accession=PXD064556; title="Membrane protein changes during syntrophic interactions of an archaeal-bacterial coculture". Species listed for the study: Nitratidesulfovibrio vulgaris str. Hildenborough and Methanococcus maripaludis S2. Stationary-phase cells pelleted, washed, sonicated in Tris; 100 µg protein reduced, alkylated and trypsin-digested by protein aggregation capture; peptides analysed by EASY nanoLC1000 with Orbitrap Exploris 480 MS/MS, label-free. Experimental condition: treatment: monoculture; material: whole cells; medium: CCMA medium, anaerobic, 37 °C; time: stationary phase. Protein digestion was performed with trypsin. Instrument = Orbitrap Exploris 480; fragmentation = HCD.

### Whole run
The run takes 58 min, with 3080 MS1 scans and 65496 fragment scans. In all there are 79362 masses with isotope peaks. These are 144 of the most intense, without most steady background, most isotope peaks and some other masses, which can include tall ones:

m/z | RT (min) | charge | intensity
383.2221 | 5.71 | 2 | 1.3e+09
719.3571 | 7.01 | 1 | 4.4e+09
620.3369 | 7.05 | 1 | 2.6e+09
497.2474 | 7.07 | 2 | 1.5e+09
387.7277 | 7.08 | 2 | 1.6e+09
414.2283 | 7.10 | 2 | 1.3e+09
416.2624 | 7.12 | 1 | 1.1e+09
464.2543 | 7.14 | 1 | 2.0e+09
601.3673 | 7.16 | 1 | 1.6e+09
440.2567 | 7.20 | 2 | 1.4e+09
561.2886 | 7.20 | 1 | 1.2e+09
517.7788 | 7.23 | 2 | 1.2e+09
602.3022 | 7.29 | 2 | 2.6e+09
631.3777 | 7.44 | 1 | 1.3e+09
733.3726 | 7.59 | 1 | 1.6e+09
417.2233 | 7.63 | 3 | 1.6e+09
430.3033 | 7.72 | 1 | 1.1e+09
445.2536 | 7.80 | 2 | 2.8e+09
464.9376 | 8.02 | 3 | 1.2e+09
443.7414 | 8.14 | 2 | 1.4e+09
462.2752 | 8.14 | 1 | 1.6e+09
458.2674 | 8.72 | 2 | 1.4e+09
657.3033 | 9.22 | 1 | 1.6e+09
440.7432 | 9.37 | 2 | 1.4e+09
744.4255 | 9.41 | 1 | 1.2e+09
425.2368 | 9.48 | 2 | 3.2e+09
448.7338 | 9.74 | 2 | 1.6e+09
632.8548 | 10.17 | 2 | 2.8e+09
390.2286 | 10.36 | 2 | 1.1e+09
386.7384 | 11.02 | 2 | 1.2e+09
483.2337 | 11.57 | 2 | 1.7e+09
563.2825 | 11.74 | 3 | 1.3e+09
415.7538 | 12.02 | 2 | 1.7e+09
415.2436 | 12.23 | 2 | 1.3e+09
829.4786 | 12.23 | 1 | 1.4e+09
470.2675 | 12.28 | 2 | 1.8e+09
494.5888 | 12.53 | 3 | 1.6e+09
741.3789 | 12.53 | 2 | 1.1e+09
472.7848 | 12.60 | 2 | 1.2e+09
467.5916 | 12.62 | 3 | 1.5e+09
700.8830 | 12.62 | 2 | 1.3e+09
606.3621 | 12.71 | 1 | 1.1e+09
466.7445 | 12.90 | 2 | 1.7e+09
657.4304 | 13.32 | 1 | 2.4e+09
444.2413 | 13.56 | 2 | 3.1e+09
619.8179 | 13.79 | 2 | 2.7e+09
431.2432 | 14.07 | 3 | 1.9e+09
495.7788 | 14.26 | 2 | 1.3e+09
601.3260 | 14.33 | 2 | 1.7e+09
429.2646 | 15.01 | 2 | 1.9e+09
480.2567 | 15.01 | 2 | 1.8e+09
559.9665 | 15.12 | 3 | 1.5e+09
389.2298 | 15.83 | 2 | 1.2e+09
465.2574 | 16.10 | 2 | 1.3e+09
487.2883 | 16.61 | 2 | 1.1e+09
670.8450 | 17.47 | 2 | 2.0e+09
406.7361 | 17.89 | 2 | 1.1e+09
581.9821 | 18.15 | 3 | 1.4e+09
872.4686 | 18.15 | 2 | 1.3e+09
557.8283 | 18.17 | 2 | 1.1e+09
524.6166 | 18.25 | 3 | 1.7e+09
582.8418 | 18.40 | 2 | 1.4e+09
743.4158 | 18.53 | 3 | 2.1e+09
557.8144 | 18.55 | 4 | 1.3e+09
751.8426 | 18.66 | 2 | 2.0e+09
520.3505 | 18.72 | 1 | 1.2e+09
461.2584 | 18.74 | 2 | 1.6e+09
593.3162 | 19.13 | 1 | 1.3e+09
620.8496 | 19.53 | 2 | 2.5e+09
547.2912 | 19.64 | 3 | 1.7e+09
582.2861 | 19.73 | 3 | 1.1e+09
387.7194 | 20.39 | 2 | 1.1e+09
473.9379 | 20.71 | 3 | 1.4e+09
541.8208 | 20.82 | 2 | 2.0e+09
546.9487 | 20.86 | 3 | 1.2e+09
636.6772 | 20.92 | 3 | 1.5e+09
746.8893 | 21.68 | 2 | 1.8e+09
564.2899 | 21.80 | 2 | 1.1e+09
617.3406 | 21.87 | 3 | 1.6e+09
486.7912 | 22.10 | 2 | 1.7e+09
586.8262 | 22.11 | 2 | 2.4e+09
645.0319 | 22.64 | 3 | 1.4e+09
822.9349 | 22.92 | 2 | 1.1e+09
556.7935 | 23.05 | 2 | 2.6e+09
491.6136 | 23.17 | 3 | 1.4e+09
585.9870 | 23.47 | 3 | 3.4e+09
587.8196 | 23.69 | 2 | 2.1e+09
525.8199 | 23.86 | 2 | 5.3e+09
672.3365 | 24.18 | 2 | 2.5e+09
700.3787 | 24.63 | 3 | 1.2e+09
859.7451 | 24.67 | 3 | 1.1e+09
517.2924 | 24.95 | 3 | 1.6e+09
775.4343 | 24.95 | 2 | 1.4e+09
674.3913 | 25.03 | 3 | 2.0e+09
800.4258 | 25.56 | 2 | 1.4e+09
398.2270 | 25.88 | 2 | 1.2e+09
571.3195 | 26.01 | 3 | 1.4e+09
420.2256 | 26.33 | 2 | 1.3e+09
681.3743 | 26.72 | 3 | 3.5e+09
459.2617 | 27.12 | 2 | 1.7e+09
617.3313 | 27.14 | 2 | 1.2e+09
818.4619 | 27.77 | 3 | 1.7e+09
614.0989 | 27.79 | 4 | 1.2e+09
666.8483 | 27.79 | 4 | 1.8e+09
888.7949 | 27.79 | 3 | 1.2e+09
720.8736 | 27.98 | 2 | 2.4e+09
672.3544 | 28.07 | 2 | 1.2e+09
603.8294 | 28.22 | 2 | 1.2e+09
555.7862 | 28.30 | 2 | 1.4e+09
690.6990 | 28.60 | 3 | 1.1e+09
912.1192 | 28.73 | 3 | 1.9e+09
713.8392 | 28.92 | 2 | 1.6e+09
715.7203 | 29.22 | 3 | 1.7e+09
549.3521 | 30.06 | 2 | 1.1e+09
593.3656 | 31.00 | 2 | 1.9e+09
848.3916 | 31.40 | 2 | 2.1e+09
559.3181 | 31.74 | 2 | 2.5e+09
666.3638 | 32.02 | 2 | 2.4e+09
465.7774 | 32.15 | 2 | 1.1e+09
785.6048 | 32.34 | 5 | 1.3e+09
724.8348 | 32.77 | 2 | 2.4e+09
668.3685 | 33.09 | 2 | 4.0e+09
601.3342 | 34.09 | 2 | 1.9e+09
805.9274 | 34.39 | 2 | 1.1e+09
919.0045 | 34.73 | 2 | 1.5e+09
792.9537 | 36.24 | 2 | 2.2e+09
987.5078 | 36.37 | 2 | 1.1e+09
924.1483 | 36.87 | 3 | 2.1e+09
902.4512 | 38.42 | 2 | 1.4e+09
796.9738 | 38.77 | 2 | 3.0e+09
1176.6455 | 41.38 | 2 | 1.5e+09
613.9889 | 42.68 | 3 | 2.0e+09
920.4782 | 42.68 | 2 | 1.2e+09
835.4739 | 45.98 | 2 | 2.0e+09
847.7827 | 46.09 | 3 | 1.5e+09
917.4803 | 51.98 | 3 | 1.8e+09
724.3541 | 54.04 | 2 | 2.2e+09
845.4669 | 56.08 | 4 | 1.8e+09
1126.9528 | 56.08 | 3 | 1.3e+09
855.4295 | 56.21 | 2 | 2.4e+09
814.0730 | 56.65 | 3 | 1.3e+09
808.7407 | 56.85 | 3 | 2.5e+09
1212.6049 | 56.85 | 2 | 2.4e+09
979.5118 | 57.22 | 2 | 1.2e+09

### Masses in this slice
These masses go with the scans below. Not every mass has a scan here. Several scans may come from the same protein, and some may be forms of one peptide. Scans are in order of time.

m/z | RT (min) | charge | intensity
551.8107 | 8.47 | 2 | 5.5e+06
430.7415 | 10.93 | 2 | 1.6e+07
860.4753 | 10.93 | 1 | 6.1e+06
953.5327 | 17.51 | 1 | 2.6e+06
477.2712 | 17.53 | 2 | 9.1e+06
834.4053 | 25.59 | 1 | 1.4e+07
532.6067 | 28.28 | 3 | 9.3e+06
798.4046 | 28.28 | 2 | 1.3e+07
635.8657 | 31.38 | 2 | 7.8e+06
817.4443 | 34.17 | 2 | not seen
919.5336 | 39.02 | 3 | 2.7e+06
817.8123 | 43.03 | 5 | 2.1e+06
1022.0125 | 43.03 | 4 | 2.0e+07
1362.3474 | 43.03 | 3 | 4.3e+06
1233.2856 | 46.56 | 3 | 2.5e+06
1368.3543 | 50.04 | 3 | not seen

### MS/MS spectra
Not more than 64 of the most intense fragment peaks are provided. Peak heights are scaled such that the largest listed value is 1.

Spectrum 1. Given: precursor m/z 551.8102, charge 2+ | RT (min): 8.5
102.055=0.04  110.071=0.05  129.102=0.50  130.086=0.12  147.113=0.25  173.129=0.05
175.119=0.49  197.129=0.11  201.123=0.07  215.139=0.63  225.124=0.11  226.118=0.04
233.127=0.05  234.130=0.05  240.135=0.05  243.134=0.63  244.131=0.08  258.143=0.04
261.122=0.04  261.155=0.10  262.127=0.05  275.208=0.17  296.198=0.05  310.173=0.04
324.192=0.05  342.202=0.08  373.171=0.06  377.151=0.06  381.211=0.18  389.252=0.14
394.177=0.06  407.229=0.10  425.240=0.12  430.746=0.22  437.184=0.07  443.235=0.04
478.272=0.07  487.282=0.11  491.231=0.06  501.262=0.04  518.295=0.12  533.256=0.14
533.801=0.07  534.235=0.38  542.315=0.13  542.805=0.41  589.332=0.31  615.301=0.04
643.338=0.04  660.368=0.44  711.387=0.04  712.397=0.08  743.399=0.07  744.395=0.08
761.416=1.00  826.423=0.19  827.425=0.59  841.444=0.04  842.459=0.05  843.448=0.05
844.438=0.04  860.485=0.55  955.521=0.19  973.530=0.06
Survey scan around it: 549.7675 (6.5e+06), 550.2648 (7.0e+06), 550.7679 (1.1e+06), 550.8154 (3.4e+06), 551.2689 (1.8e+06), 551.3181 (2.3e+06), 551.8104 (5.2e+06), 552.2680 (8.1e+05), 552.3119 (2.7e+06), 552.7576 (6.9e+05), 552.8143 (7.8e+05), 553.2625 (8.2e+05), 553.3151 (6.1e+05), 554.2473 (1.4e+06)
Proposed peptide: ELVTAAEKNK [0.99]
Protein: Homoserine dehydrogenase (hom, Q6LWK7)
Assignments:
  761.416 y7
  215.139 a2
  243.134 b2
  860.485 y8
  129.102 y1-H2O
  660.368 y6
  542.805 prec-H2O²⁺
  589.332 y5
  147.113 y1
  430.746 y8²⁺
  381.211 y7²⁺
  389.252 y3
  425.240 b4-H2O
  130.086 y1-NH3
  518.295 y4
  225.124 b2-H2O
  261.155 y2
  342.202 b3
  244.131 y2-NH3
  744.395 y7-NH3
  201.123 internal VT
  743.399 y7-H2O
  373.171 internal TAAE
  324.192 b3-H2O
  240.135 internal EK-H2O
  173.129 internal VT-CO
  842.459 b8
  501.262 y4-NH3
  643.338 y6-NH3
  102.055 a1
  258.143 internal EK

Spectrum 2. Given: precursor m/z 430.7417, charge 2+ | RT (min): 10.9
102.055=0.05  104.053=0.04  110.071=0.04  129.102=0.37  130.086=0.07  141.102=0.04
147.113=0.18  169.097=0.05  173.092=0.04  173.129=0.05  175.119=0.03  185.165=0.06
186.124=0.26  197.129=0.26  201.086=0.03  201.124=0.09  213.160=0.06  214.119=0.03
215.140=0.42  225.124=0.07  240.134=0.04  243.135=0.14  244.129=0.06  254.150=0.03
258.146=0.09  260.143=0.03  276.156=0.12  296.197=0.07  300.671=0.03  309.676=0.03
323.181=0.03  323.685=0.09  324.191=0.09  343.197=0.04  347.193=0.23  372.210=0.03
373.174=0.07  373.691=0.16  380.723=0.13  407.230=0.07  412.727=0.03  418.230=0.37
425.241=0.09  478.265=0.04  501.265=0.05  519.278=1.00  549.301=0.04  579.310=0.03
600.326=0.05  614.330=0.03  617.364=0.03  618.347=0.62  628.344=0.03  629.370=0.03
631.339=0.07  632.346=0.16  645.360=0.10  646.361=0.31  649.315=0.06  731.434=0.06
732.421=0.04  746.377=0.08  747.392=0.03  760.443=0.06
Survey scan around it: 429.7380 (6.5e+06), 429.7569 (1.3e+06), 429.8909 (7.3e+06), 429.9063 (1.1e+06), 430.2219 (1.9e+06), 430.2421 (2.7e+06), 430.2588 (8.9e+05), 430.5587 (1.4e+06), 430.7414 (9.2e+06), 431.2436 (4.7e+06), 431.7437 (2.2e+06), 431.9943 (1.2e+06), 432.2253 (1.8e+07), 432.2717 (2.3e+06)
Compared with scan 1, the neutral mass is about 242.14 Da lighter. Recurring here: scan 1's b2 and y1. Shifted by that mass, divided by the ion's charge: scan 1's y4 to 276.156 (y2 here), y5 to 347.193 (y3 here), y6 to 418.230 (y4 here), y7 to 519.278 (y5 here), y7²⁺ to 260.143 (y5²⁺ here).
Proposed peptide: ELVTAAEK [0.98]
Protein: Homoserine dehydrogenase (hom, Q6LWK7)
Assignments:
  519.278 y5
  618.347 y6
  215.140 a2
  129.102 y1-H2O
  418.230 y4
  347.193 y3
  147.113 y1
  243.135 b2
  276.156 y2
  201.124 internal VT
  324.191 b3-H2O
  258.146 y2-H2O
  425.241 b4-H2O
  373.174 internal TAAE
  130.086 y1-NH3
  225.124 b2-H2O
  731.434 y7
  185.165 internal LV-CO
  244.129 internal TAA
  213.160 internal LV
  501.265 y5-H2O
  102.055 a1
  173.129 internal VT-CO
  173.092 internal TA
  343.197 internal VTAA
  309.676 y6²⁺
  260.143 y5²⁺
  201.086 internal AE
  300.671 y6-H2O²⁺

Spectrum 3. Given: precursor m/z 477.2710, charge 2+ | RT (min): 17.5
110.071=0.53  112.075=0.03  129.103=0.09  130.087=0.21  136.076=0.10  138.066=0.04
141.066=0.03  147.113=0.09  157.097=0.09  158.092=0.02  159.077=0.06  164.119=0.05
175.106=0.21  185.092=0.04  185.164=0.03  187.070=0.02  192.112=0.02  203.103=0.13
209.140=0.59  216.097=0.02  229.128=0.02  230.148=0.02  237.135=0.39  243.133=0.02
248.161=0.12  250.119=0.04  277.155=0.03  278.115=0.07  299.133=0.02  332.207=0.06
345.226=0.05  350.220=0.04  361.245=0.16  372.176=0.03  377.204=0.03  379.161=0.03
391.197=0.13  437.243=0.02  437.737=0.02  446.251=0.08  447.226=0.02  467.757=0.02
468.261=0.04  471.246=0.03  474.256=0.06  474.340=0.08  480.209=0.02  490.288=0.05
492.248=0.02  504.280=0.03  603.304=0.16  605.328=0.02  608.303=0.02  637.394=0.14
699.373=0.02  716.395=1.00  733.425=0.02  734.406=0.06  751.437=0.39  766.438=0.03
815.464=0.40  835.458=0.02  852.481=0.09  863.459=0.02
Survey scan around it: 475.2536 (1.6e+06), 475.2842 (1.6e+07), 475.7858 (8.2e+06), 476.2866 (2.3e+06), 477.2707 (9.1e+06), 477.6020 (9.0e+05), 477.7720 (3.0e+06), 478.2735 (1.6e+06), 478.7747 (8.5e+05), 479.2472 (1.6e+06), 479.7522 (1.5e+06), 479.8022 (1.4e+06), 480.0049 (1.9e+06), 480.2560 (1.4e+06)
Proposed peptide: TTNYILTK [0.99]
Protein: Homoserine dehydrogenase (hom, Q6LWK7)
Assignments:
  751.437 y6
  130.087 y1-NH3
  175.106 a2
  361.245 y3
  637.394 y5
  203.103 b2
  391.197 internal NYI
  248.161 y2
  136.076 Y immonium
  852.481 y7
  129.103 y1-H2O
  147.113 y1
  734.406 y6-NH3
  185.092 b2-H2O
  468.261 prec-H2O²⁺
  379.161 internal TNY
  504.280 internal NYIL
  480.209 b4
  230.148 y2-H2O
  492.248 internal TNYI
  835.458 y7-NH3
  299.133 b3-H2O
  733.425 y6-H2O

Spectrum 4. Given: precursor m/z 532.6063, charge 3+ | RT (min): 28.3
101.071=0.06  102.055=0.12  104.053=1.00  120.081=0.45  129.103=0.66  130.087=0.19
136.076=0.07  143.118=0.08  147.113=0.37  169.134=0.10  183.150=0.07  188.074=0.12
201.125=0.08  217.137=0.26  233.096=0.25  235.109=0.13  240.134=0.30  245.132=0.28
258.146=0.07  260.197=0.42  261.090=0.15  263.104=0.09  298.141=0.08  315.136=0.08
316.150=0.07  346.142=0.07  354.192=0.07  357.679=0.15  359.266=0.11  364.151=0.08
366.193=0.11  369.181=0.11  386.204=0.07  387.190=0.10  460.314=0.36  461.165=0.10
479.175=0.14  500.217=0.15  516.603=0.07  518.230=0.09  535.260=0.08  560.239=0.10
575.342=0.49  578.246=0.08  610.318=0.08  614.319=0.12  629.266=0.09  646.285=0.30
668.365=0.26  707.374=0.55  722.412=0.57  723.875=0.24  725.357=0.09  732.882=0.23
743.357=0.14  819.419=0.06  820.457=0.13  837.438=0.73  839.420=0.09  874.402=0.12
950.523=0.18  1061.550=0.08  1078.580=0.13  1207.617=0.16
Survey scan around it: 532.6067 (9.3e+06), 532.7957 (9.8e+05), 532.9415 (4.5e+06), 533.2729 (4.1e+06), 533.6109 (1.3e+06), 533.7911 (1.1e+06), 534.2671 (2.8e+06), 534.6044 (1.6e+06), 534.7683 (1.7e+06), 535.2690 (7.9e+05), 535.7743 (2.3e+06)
Proposed peptide: MEKEQLDFDTVLK [0.99]
Protein: Homoserine dehydrogenase (hom, Q6LWK7)
Assignments:
  104.053 M immonium
  837.438 y7
  129.103 y1-H2O
  722.412 y6
  575.342 y5
  120.081 F immonium
  260.197 y2
  147.113 y1
  460.314 y4
  240.134 internal EK-H2O
  646.285 b5
  668.365 y11²⁺
  233.096 a2
  723.875 y12-H2O²⁺
  732.882 y12²⁺
  130.087 y1-NH3
  950.523 y8
  1207.617 y10
  261.090 b2
  500.217 b4-H2O
  479.175 internal DFDT
  235.109 internal DF-CO
  1078.580 y9
  874.402 b7
  102.055 E immonium
  369.181 internal EKE-H2O
  359.266 y3
  560.239 b9-NH3²⁺
  387.190 internal EKE
  518.230 b4
  263.104 internal DF
  629.266 b5-NH3
  725.357 b12²⁺
  364.151 internal FDT
  1061.550 y9-NH3
  315.136 b5-NH3²⁺
  298.141 internal DTV-H2O
  201.125 internal TV
  258.146 internal EK
  386.204 internal KEQ
  316.150 internal DTV
  346.142 internal FDT-H2O
  819.419 y7-H2O
  101.071 Q immonium

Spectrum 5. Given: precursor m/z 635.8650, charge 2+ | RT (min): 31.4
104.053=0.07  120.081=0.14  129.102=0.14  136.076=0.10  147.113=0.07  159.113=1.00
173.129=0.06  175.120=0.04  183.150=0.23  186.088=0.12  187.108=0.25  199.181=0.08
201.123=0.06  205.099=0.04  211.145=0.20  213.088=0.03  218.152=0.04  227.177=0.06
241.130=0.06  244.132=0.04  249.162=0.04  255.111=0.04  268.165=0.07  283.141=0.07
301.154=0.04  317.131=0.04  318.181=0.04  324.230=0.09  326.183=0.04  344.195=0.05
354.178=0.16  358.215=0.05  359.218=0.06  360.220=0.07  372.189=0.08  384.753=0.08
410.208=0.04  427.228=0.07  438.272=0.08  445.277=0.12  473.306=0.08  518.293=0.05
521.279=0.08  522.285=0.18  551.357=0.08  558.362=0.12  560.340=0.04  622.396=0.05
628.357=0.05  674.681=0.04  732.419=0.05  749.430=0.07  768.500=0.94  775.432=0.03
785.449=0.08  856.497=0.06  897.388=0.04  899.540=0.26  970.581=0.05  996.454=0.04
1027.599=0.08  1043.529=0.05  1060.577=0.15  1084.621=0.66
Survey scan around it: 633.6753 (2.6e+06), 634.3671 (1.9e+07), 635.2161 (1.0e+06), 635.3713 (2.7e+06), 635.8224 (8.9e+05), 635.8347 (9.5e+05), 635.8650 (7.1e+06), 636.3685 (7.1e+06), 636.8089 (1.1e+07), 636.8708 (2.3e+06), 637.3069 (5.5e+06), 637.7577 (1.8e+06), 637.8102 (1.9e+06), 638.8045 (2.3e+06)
Proposed peptide: SVGGAMPIINLAK [0.99]
Protein: Homoserine dehydrogenase (hom, Q6LWK7)
Assignments:
  159.113 a2
  768.500 y7
  1084.621 y11
  899.540 y8
  187.108 b2
  183.150 internal PI-CO
  211.145 internal PI
  354.178 b5-H2O
  129.102 y1-H2O
  186.088 internal GGA
  445.277 y4
  558.362 y5
  324.230 internal PII
  384.753 y7²⁺
  438.272 internal PIIN
  199.181 internal II-CO
  551.357 internal PIINL
  372.189 b5
  1027.599 y10
  147.113 y1
  104.053 M immonium
  283.141 b4-H2O
  227.177 internal II
  201.123 y2-NH3
  344.195 a5
  622.396 internal PIINLA
  970.581 y9
  244.132 b3
  317.131 internal GGAM
  218.152 y2
  301.154 b4

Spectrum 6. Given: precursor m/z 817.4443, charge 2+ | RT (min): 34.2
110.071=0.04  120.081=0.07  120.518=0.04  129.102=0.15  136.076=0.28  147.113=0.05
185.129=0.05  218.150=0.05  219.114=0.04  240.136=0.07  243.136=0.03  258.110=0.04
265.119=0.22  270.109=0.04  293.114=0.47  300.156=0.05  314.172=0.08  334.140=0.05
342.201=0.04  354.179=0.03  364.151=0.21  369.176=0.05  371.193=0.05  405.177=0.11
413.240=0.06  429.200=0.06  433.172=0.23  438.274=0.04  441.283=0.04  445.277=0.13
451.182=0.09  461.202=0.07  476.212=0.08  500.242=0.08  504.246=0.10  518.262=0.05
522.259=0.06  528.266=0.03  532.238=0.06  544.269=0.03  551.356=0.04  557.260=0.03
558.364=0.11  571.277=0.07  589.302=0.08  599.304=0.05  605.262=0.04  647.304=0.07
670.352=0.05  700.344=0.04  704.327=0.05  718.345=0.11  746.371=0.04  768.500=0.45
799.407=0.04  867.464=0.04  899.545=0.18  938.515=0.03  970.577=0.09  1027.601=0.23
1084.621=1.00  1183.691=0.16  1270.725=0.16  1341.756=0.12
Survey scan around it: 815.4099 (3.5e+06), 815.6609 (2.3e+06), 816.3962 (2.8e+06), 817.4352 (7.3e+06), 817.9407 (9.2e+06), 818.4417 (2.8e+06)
Compared with scan 5, this peptide measures about 363.16 Da heavier. Recurring here: scan 5's y2, y4, y5, y7, y8, y9, y10 and y11.
Proposed peptide: YEASVGGAMPIINLAK [0.90]
Protein: Homoserine dehydrogenase (hom, Q6LWK7)
Assignments:
  1084.621 y11
  293.114 b2
  768.500 y7
  136.076 Y immonium
  433.172 b4-H2O
  1027.601 y10
  265.119 a2
  364.151 b3
  899.545 y8
  1183.691 y12
  1270.725 y13
  129.102 y1-H2O
  445.277 y4
  1341.756 y14
  558.364 y5
  451.182 b4
  970.577 y9
  532.238 b5-H2O
  147.113 y1
  218.150 y2
  185.129 internal LA
  438.274 internal PIIN
  551.356 internal PIINL

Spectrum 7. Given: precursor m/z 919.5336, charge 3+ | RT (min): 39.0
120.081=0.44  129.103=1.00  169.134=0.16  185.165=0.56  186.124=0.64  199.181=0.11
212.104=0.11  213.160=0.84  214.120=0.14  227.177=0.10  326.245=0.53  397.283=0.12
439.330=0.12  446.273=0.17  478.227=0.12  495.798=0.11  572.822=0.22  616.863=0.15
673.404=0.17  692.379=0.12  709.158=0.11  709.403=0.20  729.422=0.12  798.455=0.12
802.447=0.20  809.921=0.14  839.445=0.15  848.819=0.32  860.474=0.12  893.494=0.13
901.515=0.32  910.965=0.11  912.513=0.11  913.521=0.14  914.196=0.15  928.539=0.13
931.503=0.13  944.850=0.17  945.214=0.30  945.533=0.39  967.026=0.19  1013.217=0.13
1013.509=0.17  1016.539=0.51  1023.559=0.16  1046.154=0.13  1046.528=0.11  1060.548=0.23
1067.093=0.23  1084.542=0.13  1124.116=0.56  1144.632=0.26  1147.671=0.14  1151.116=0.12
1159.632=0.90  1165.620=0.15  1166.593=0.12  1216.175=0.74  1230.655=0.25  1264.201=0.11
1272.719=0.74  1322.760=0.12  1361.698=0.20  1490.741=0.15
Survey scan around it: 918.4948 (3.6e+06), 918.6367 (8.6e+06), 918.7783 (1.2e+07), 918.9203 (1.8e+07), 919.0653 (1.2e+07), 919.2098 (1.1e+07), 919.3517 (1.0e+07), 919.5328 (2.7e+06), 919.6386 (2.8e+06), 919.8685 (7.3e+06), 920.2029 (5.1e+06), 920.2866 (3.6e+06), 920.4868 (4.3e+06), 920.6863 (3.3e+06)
Proposed peptide: IVILANSIFGRDVTIKDVNLEGITR [0.50]; alternatively IVILANSLFGRDVTIKDVNLEGITR [0.50]
Protein: Homoserine dehydrogenase (hom, Q6LWK7)
Assignments (first sequence):
  1159.632 y21²⁺
  213.160 b2
  1272.719 y23²⁺
  1216.175 y22²⁺
  186.124 y3-H2O²⁺
  1124.116 y20²⁺
  185.165 a2
  326.245 b3
  1016.539 y9
  120.081 F immonium
  848.819 y23³⁺
  901.515 y8
  1144.632 y10
  1067.093 y19²⁺
  572.822 y10²⁺
  802.447 y7
  967.026 y17²⁺
  446.273 y4
  214.120 internal VN
  913.521 prec-H2O³⁺
  893.494 y16²⁺
  928.539 b17²⁺
  439.330 b4
  1151.116 y21-NH3²⁺
  729.422 y13²⁺
  397.283 internal VILA
  199.181 internal IL-CO
  1264.201 y23-NH3²⁺
  227.177 internal IL

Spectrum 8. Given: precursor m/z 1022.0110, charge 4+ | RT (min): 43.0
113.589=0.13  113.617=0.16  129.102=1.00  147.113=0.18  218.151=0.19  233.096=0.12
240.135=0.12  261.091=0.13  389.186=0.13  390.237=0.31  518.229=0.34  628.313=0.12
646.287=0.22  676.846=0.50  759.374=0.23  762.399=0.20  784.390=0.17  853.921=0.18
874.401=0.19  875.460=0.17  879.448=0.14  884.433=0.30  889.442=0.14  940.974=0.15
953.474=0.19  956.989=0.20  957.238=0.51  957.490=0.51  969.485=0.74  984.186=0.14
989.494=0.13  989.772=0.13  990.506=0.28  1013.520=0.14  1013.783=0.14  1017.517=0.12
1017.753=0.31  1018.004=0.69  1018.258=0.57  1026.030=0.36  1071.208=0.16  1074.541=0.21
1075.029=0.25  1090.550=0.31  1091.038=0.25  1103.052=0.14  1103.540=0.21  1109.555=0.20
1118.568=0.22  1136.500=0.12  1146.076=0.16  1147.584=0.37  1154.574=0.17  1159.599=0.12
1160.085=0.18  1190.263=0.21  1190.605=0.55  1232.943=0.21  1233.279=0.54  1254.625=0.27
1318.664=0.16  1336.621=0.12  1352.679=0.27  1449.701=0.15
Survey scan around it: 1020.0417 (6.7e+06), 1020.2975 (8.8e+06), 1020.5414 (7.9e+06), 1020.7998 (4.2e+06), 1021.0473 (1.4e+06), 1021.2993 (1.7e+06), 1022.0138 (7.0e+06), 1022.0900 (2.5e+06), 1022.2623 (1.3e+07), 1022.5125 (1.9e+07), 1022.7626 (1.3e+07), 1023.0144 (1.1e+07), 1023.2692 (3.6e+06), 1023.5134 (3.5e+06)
Relative to scan 4, this peptide measures about 2489.22 Da heavier. Recurring here: scan 4's b2, b4, b5, b7 and y1.
Proposed peptide: MEKEQLDFDTVLKEAQELGIAETNPHQDISGLDTAAK [0.99]
Protein: Homoserine dehydrogenase (hom, Q6LWK7)
Assignments:
  129.102 y1-H2O
  969.485 y19²⁺
  1018.004 b17²⁺
  1233.279 y34³⁺ iso1
  957.238 y35⁴⁺ iso1
  957.490 y35⁴⁺ iso2
  676.846 y13²⁺
  1026.030 y20²⁺
  518.229 b4
  1017.753 prec-NH3⁴⁺
  1090.550 y21²⁺
  390.237 y4
  884.433 y17²⁺
  990.506 y10
  1254.625 y24²⁺
  1352.679 y13
  759.374 b6
  646.287 b5
  1118.568 y11
  1074.541 b18²⁺
  1232.943 y34³⁺
  1109.555 y31³⁺
  956.989 y35⁴⁺
  762.399 y8
  874.401 b7
  953.474 b16²⁺
  218.151 y2
  147.113 y1
  853.921 b14²⁺
  1154.574 y22²⁺
  784.390 y15²⁺
  1071.208 y30³⁺
  1318.664 y25²⁺
  1146.076 y22-NH3²⁺
  940.974 y18²⁺
  1449.701 b12
  1103.052 b19²⁺
  879.448 y25³⁺
  889.442 b15²⁺
  261.091 b2
  389.186 b3
  1017.517 prec-H2O⁴⁺
  1159.599 b20²⁺
  233.096 a2
  1336.621 b11
  628.313 y12²⁺
  1136.500 b9

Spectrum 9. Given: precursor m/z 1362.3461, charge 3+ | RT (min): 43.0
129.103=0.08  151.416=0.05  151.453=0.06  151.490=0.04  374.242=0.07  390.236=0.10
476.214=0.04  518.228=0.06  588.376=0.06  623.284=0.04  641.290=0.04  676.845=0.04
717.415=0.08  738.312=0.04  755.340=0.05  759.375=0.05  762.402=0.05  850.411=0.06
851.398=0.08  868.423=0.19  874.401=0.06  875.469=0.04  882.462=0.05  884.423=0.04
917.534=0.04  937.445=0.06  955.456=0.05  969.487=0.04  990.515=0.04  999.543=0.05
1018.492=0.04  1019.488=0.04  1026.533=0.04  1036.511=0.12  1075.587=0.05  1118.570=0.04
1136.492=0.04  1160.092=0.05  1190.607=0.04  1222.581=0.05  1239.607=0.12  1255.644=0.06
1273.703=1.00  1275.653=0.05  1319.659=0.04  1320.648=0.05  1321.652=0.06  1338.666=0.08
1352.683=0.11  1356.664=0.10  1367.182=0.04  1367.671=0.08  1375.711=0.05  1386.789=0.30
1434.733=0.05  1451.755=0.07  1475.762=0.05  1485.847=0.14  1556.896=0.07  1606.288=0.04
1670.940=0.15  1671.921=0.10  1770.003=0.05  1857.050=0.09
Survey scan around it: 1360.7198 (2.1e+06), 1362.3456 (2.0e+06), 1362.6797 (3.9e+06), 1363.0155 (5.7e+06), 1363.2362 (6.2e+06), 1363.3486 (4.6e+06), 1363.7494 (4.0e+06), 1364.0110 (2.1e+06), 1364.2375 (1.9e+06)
The same neutral mass as scan 8, at another charge and at about the same time. Shared peaks include that scan's y4, y8, y10, y11, y13, y13²⁺, y17²⁺ and y19²⁺.
Proposed peptide: MEKEQLDFDTVLKEAQELGIAETNPHQDISGLDTAAK [0.90]
Protein: Homoserine dehydrogenase (hom, Q6LWK7)
Assignments:
  1352.683 y13
  1356.664 prec-NH3³⁺
  390.236 y4
  129.103 y1-H2O
  874.401 b7
  1255.644 y12
  518.228 b4
  759.375 b6
  762.402 y8
  1275.653 y35³⁺
  1606.288 y30²⁺
  969.487 y19²⁺
  1136.492 b9
  884.423 y17²⁺
  1367.182 b24²⁺
  676.845 y13²⁺
  990.515 y10
  1118.570 y11
Probable co-eluting peptide: AYTSAFNLSVNAVIPTSATVETIVQK (2+), giving y3 374.242, y5 588.376, b6 641.290, y6 717.415, b7 755.340, b8 868.423, y8 917.534, b9 955.456, b12 1239.607, y12 1273.703, b13 1338.666, y13 1386.789, b14 1451.755, y14 1485.847, y15 1556.896, y16 1670.940, y17 1770.003

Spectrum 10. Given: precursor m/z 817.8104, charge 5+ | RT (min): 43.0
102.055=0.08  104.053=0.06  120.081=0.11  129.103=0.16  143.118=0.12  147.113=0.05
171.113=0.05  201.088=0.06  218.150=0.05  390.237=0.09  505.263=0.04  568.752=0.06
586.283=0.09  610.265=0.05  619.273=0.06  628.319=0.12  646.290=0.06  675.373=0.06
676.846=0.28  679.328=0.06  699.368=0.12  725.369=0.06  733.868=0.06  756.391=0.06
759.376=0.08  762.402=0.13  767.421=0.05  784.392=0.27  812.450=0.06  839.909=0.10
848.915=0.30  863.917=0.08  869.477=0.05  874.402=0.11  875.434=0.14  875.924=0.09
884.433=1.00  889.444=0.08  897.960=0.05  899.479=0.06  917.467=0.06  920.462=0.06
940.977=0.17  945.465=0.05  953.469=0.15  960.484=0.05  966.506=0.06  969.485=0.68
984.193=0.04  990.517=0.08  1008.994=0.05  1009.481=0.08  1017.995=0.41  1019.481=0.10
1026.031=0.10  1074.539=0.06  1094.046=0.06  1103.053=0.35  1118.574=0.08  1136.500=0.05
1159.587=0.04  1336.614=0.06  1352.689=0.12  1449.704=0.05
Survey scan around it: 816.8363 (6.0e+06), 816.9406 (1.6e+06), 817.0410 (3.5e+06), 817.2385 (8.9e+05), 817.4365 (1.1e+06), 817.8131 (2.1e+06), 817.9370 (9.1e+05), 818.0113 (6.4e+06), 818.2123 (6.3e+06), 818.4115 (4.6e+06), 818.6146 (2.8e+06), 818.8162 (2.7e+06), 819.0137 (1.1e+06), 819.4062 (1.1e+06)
The same neutral mass as scan 8, at another charge and at about the same time. Recurring here: scan 8's y12²⁺, y13, y13²⁺, y15²⁺, y17²⁺, y18²⁺, y19²⁺ and y20²⁺.
Proposed peptide: MEKEQLDFDTVLKEAQELGIAETNPHQDISGLDTAAK [0.99]
Protein: Homoserine dehydrogenase (hom, Q6LWK7)
Assignments:
  884.433 y17²⁺
  969.485 y19²⁺
  1017.995 b17²⁺
  1103.053 b19²⁺
  848.915 y16²⁺
  676.846 y13²⁺
  784.392 y15²⁺
  940.977 y18²⁺
  129.103 y1-H2O
  953.469 b16²⁺
  875.434 y17-H2O²⁺
  762.402 y8
  1352.689 y13
  628.319 y12²⁺
  143.118 internal LG-CO
  120.081 F immonium
  874.402 b7
  1026.031 y20²⁺
  839.909 y16-H2O²⁺
  390.237 y4
  875.924 y17-NH3²⁺
  102.055 E immonium
  1009.481 b17-NH3²⁺
  759.376 b6
  990.517 y10
  889.444 b15²⁺
  1118.574 y11
  646.290 b5
  1336.614 b11
  619.273 b10²⁺
  733.868 y14²⁺
  201.088 internal EA
  1094.046 b19-H2O²⁺
  104.053 M immonium
  568.752 b9²⁺
  675.373 y7
  1074.539 b18²⁺
  960.484 y19-H2O²⁺
  1136.500 b9
  147.113 y1
  1449.704 b12
  171.113 internal LG
  610.265 b10-H2O²⁺
  218.150 y2
  1008.994 b17-H2O²⁺
  505.263 y5
  1159.587 b20²⁺

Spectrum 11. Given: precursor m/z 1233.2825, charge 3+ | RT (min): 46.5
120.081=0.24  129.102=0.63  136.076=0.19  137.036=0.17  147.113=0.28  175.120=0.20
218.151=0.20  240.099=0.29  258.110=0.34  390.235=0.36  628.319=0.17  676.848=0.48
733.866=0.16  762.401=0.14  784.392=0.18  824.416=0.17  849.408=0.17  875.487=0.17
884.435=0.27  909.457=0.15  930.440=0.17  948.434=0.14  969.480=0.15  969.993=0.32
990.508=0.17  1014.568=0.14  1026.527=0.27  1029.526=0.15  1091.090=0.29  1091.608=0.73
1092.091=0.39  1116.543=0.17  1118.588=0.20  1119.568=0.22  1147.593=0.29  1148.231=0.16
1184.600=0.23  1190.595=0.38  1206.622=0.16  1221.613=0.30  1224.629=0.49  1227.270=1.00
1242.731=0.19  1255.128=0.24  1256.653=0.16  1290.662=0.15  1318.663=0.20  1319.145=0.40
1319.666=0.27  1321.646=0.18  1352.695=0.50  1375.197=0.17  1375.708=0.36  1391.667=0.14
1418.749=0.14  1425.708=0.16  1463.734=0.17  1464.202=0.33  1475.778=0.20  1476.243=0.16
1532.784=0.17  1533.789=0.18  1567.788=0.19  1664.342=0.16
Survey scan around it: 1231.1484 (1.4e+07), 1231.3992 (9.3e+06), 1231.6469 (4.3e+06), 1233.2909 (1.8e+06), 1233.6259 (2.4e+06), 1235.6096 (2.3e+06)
Compared with scan 8, this peptide measures about 387.19 Da lighter. The peaks in common include scan 8's y10, y11, y12²⁺, y13, y13²⁺, y15²⁺, y17²⁺ and y19²⁺. Shifted by that mass, divided by the ion's charge: that scan's b19²⁺ to 909.457 (b16²⁺ here).
Proposed peptide: EQLDFDTVLKEAQ[+0.9840]ELGIAETNPHQDISGLDTAAK [0.80]
Protein: Homoserine dehydrogenase (hom, Q6LWK7), if the peptide is right
Assignments:
  1227.270 prec-H2O³⁺
  129.102 y1-H2O
  1352.695 y13
  676.848 y13²⁺
  1319.145 y25²⁺
  1190.595 y23²⁺
  1375.708 y26²⁺
  390.235 y4
  258.110 b2
  240.099 b2-H2O
  147.113 y1
  884.435 y17²⁺
  1319.666 b11 iso1
  1255.128 y24²⁺
  120.081 F immonium
  1318.663 b11
  1118.588 y11
  1475.778 y28²⁺
  218.151 y2
  1567.788 y15
  784.392 y15²⁺
  990.508 y10
  628.319 y12²⁺
  1116.543 b20²⁺
  875.487 y9
  930.440 b8-H2O
  733.866 y14²⁺
  1664.342 y31²⁺
  1290.662 a11
  909.457 b16²⁺
  969.480 y19²⁺
  762.401 y8
  948.434 b8

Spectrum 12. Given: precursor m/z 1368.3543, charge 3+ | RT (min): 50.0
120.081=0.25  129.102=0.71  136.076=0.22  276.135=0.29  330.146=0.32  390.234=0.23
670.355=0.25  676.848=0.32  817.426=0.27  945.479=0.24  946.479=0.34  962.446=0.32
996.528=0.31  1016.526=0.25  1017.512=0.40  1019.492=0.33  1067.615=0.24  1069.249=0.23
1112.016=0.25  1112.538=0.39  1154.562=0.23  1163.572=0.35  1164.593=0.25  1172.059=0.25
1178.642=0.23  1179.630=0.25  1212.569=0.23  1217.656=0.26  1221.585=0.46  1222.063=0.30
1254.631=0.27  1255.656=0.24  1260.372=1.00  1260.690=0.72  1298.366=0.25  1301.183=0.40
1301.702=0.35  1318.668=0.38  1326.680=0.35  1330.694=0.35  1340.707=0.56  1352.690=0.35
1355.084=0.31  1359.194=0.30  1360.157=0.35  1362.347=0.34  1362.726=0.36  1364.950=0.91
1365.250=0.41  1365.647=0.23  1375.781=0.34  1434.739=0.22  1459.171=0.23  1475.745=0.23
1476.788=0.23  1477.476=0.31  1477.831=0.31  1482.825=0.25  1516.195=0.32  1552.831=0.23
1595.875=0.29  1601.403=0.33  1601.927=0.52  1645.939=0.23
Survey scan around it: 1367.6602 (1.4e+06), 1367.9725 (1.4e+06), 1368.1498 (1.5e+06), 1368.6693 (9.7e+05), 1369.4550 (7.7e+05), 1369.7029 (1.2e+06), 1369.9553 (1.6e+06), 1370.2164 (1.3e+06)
Proposed peptide: M[+15.9949]EKEQLDFDTVLKEAQELGIAETNPHQDISGLDTAAK with an M+2 precursor [0.55]
Protein: Homoserine dehydrogenase (hom, Q6LWK7), if the peptide is right
Assignments:
  129.102 y1-H2O
  1017.512 y20-NH3²⁺
  1318.668 y25²⁺
  1352.690 y13
  676.848 y13²⁺
  1254.631 y24²⁺
  120.081 F immonium
  1255.656 y12
  390.234 y4
  1154.562 y22²⁺

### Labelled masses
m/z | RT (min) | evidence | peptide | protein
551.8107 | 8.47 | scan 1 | ELVTAAEKNK | hom
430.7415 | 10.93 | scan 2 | ELVTAAEK | hom
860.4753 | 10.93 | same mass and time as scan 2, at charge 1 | ELVTAAEK | hom
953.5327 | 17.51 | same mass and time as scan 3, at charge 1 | TTNYILTK | hom
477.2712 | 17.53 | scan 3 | TTNYILTK | hom
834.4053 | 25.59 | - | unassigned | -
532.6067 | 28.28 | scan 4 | MEKEQLDFDTVLK | hom
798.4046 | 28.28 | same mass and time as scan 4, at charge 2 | MEKEQLDFDTVLK | hom
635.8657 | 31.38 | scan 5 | SVGGAMPIINLAK | hom
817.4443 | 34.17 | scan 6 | YEASVGGAMPIINLAK | hom
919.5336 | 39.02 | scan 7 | IVILANSIFGRDVTIKDVNLEGITR (I or L uncertain) | hom
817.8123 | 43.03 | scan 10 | MEKEQLDFDTVLKEAQELGIAETNPHQDISGLDTAAK | hom
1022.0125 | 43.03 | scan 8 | MEKEQLDFDTVLKEAQELGIAETNPHQDISGLDTAAK | hom
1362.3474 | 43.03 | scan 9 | MEKEQLDFDTVLKEAQELGIAETNPHQDISGLDTAAK | hom
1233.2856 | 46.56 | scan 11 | EQLDFDTVLKEAQ[+0.9840]ELGIAETNPHQDISGLDTAAK (uncertain) | hom, if the peptide is right
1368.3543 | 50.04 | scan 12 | M[+15.9949]EKEQLDFDTVLKEAQELGIAETNPHQDISGLDTAAK with an M+2 precursor (uncertain) | hom, if the peptide is right

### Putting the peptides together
- Scans 1, 2, 3, 4, 5, 6, 7, 8, 9 and 10: 8 peptides of Homoserine dehydrogenase (hom, Q6LWK7). These scans cover residues 133-142, 147-162 and 180-249 of its 337 residues. Scans 11 and 12 may belong here too.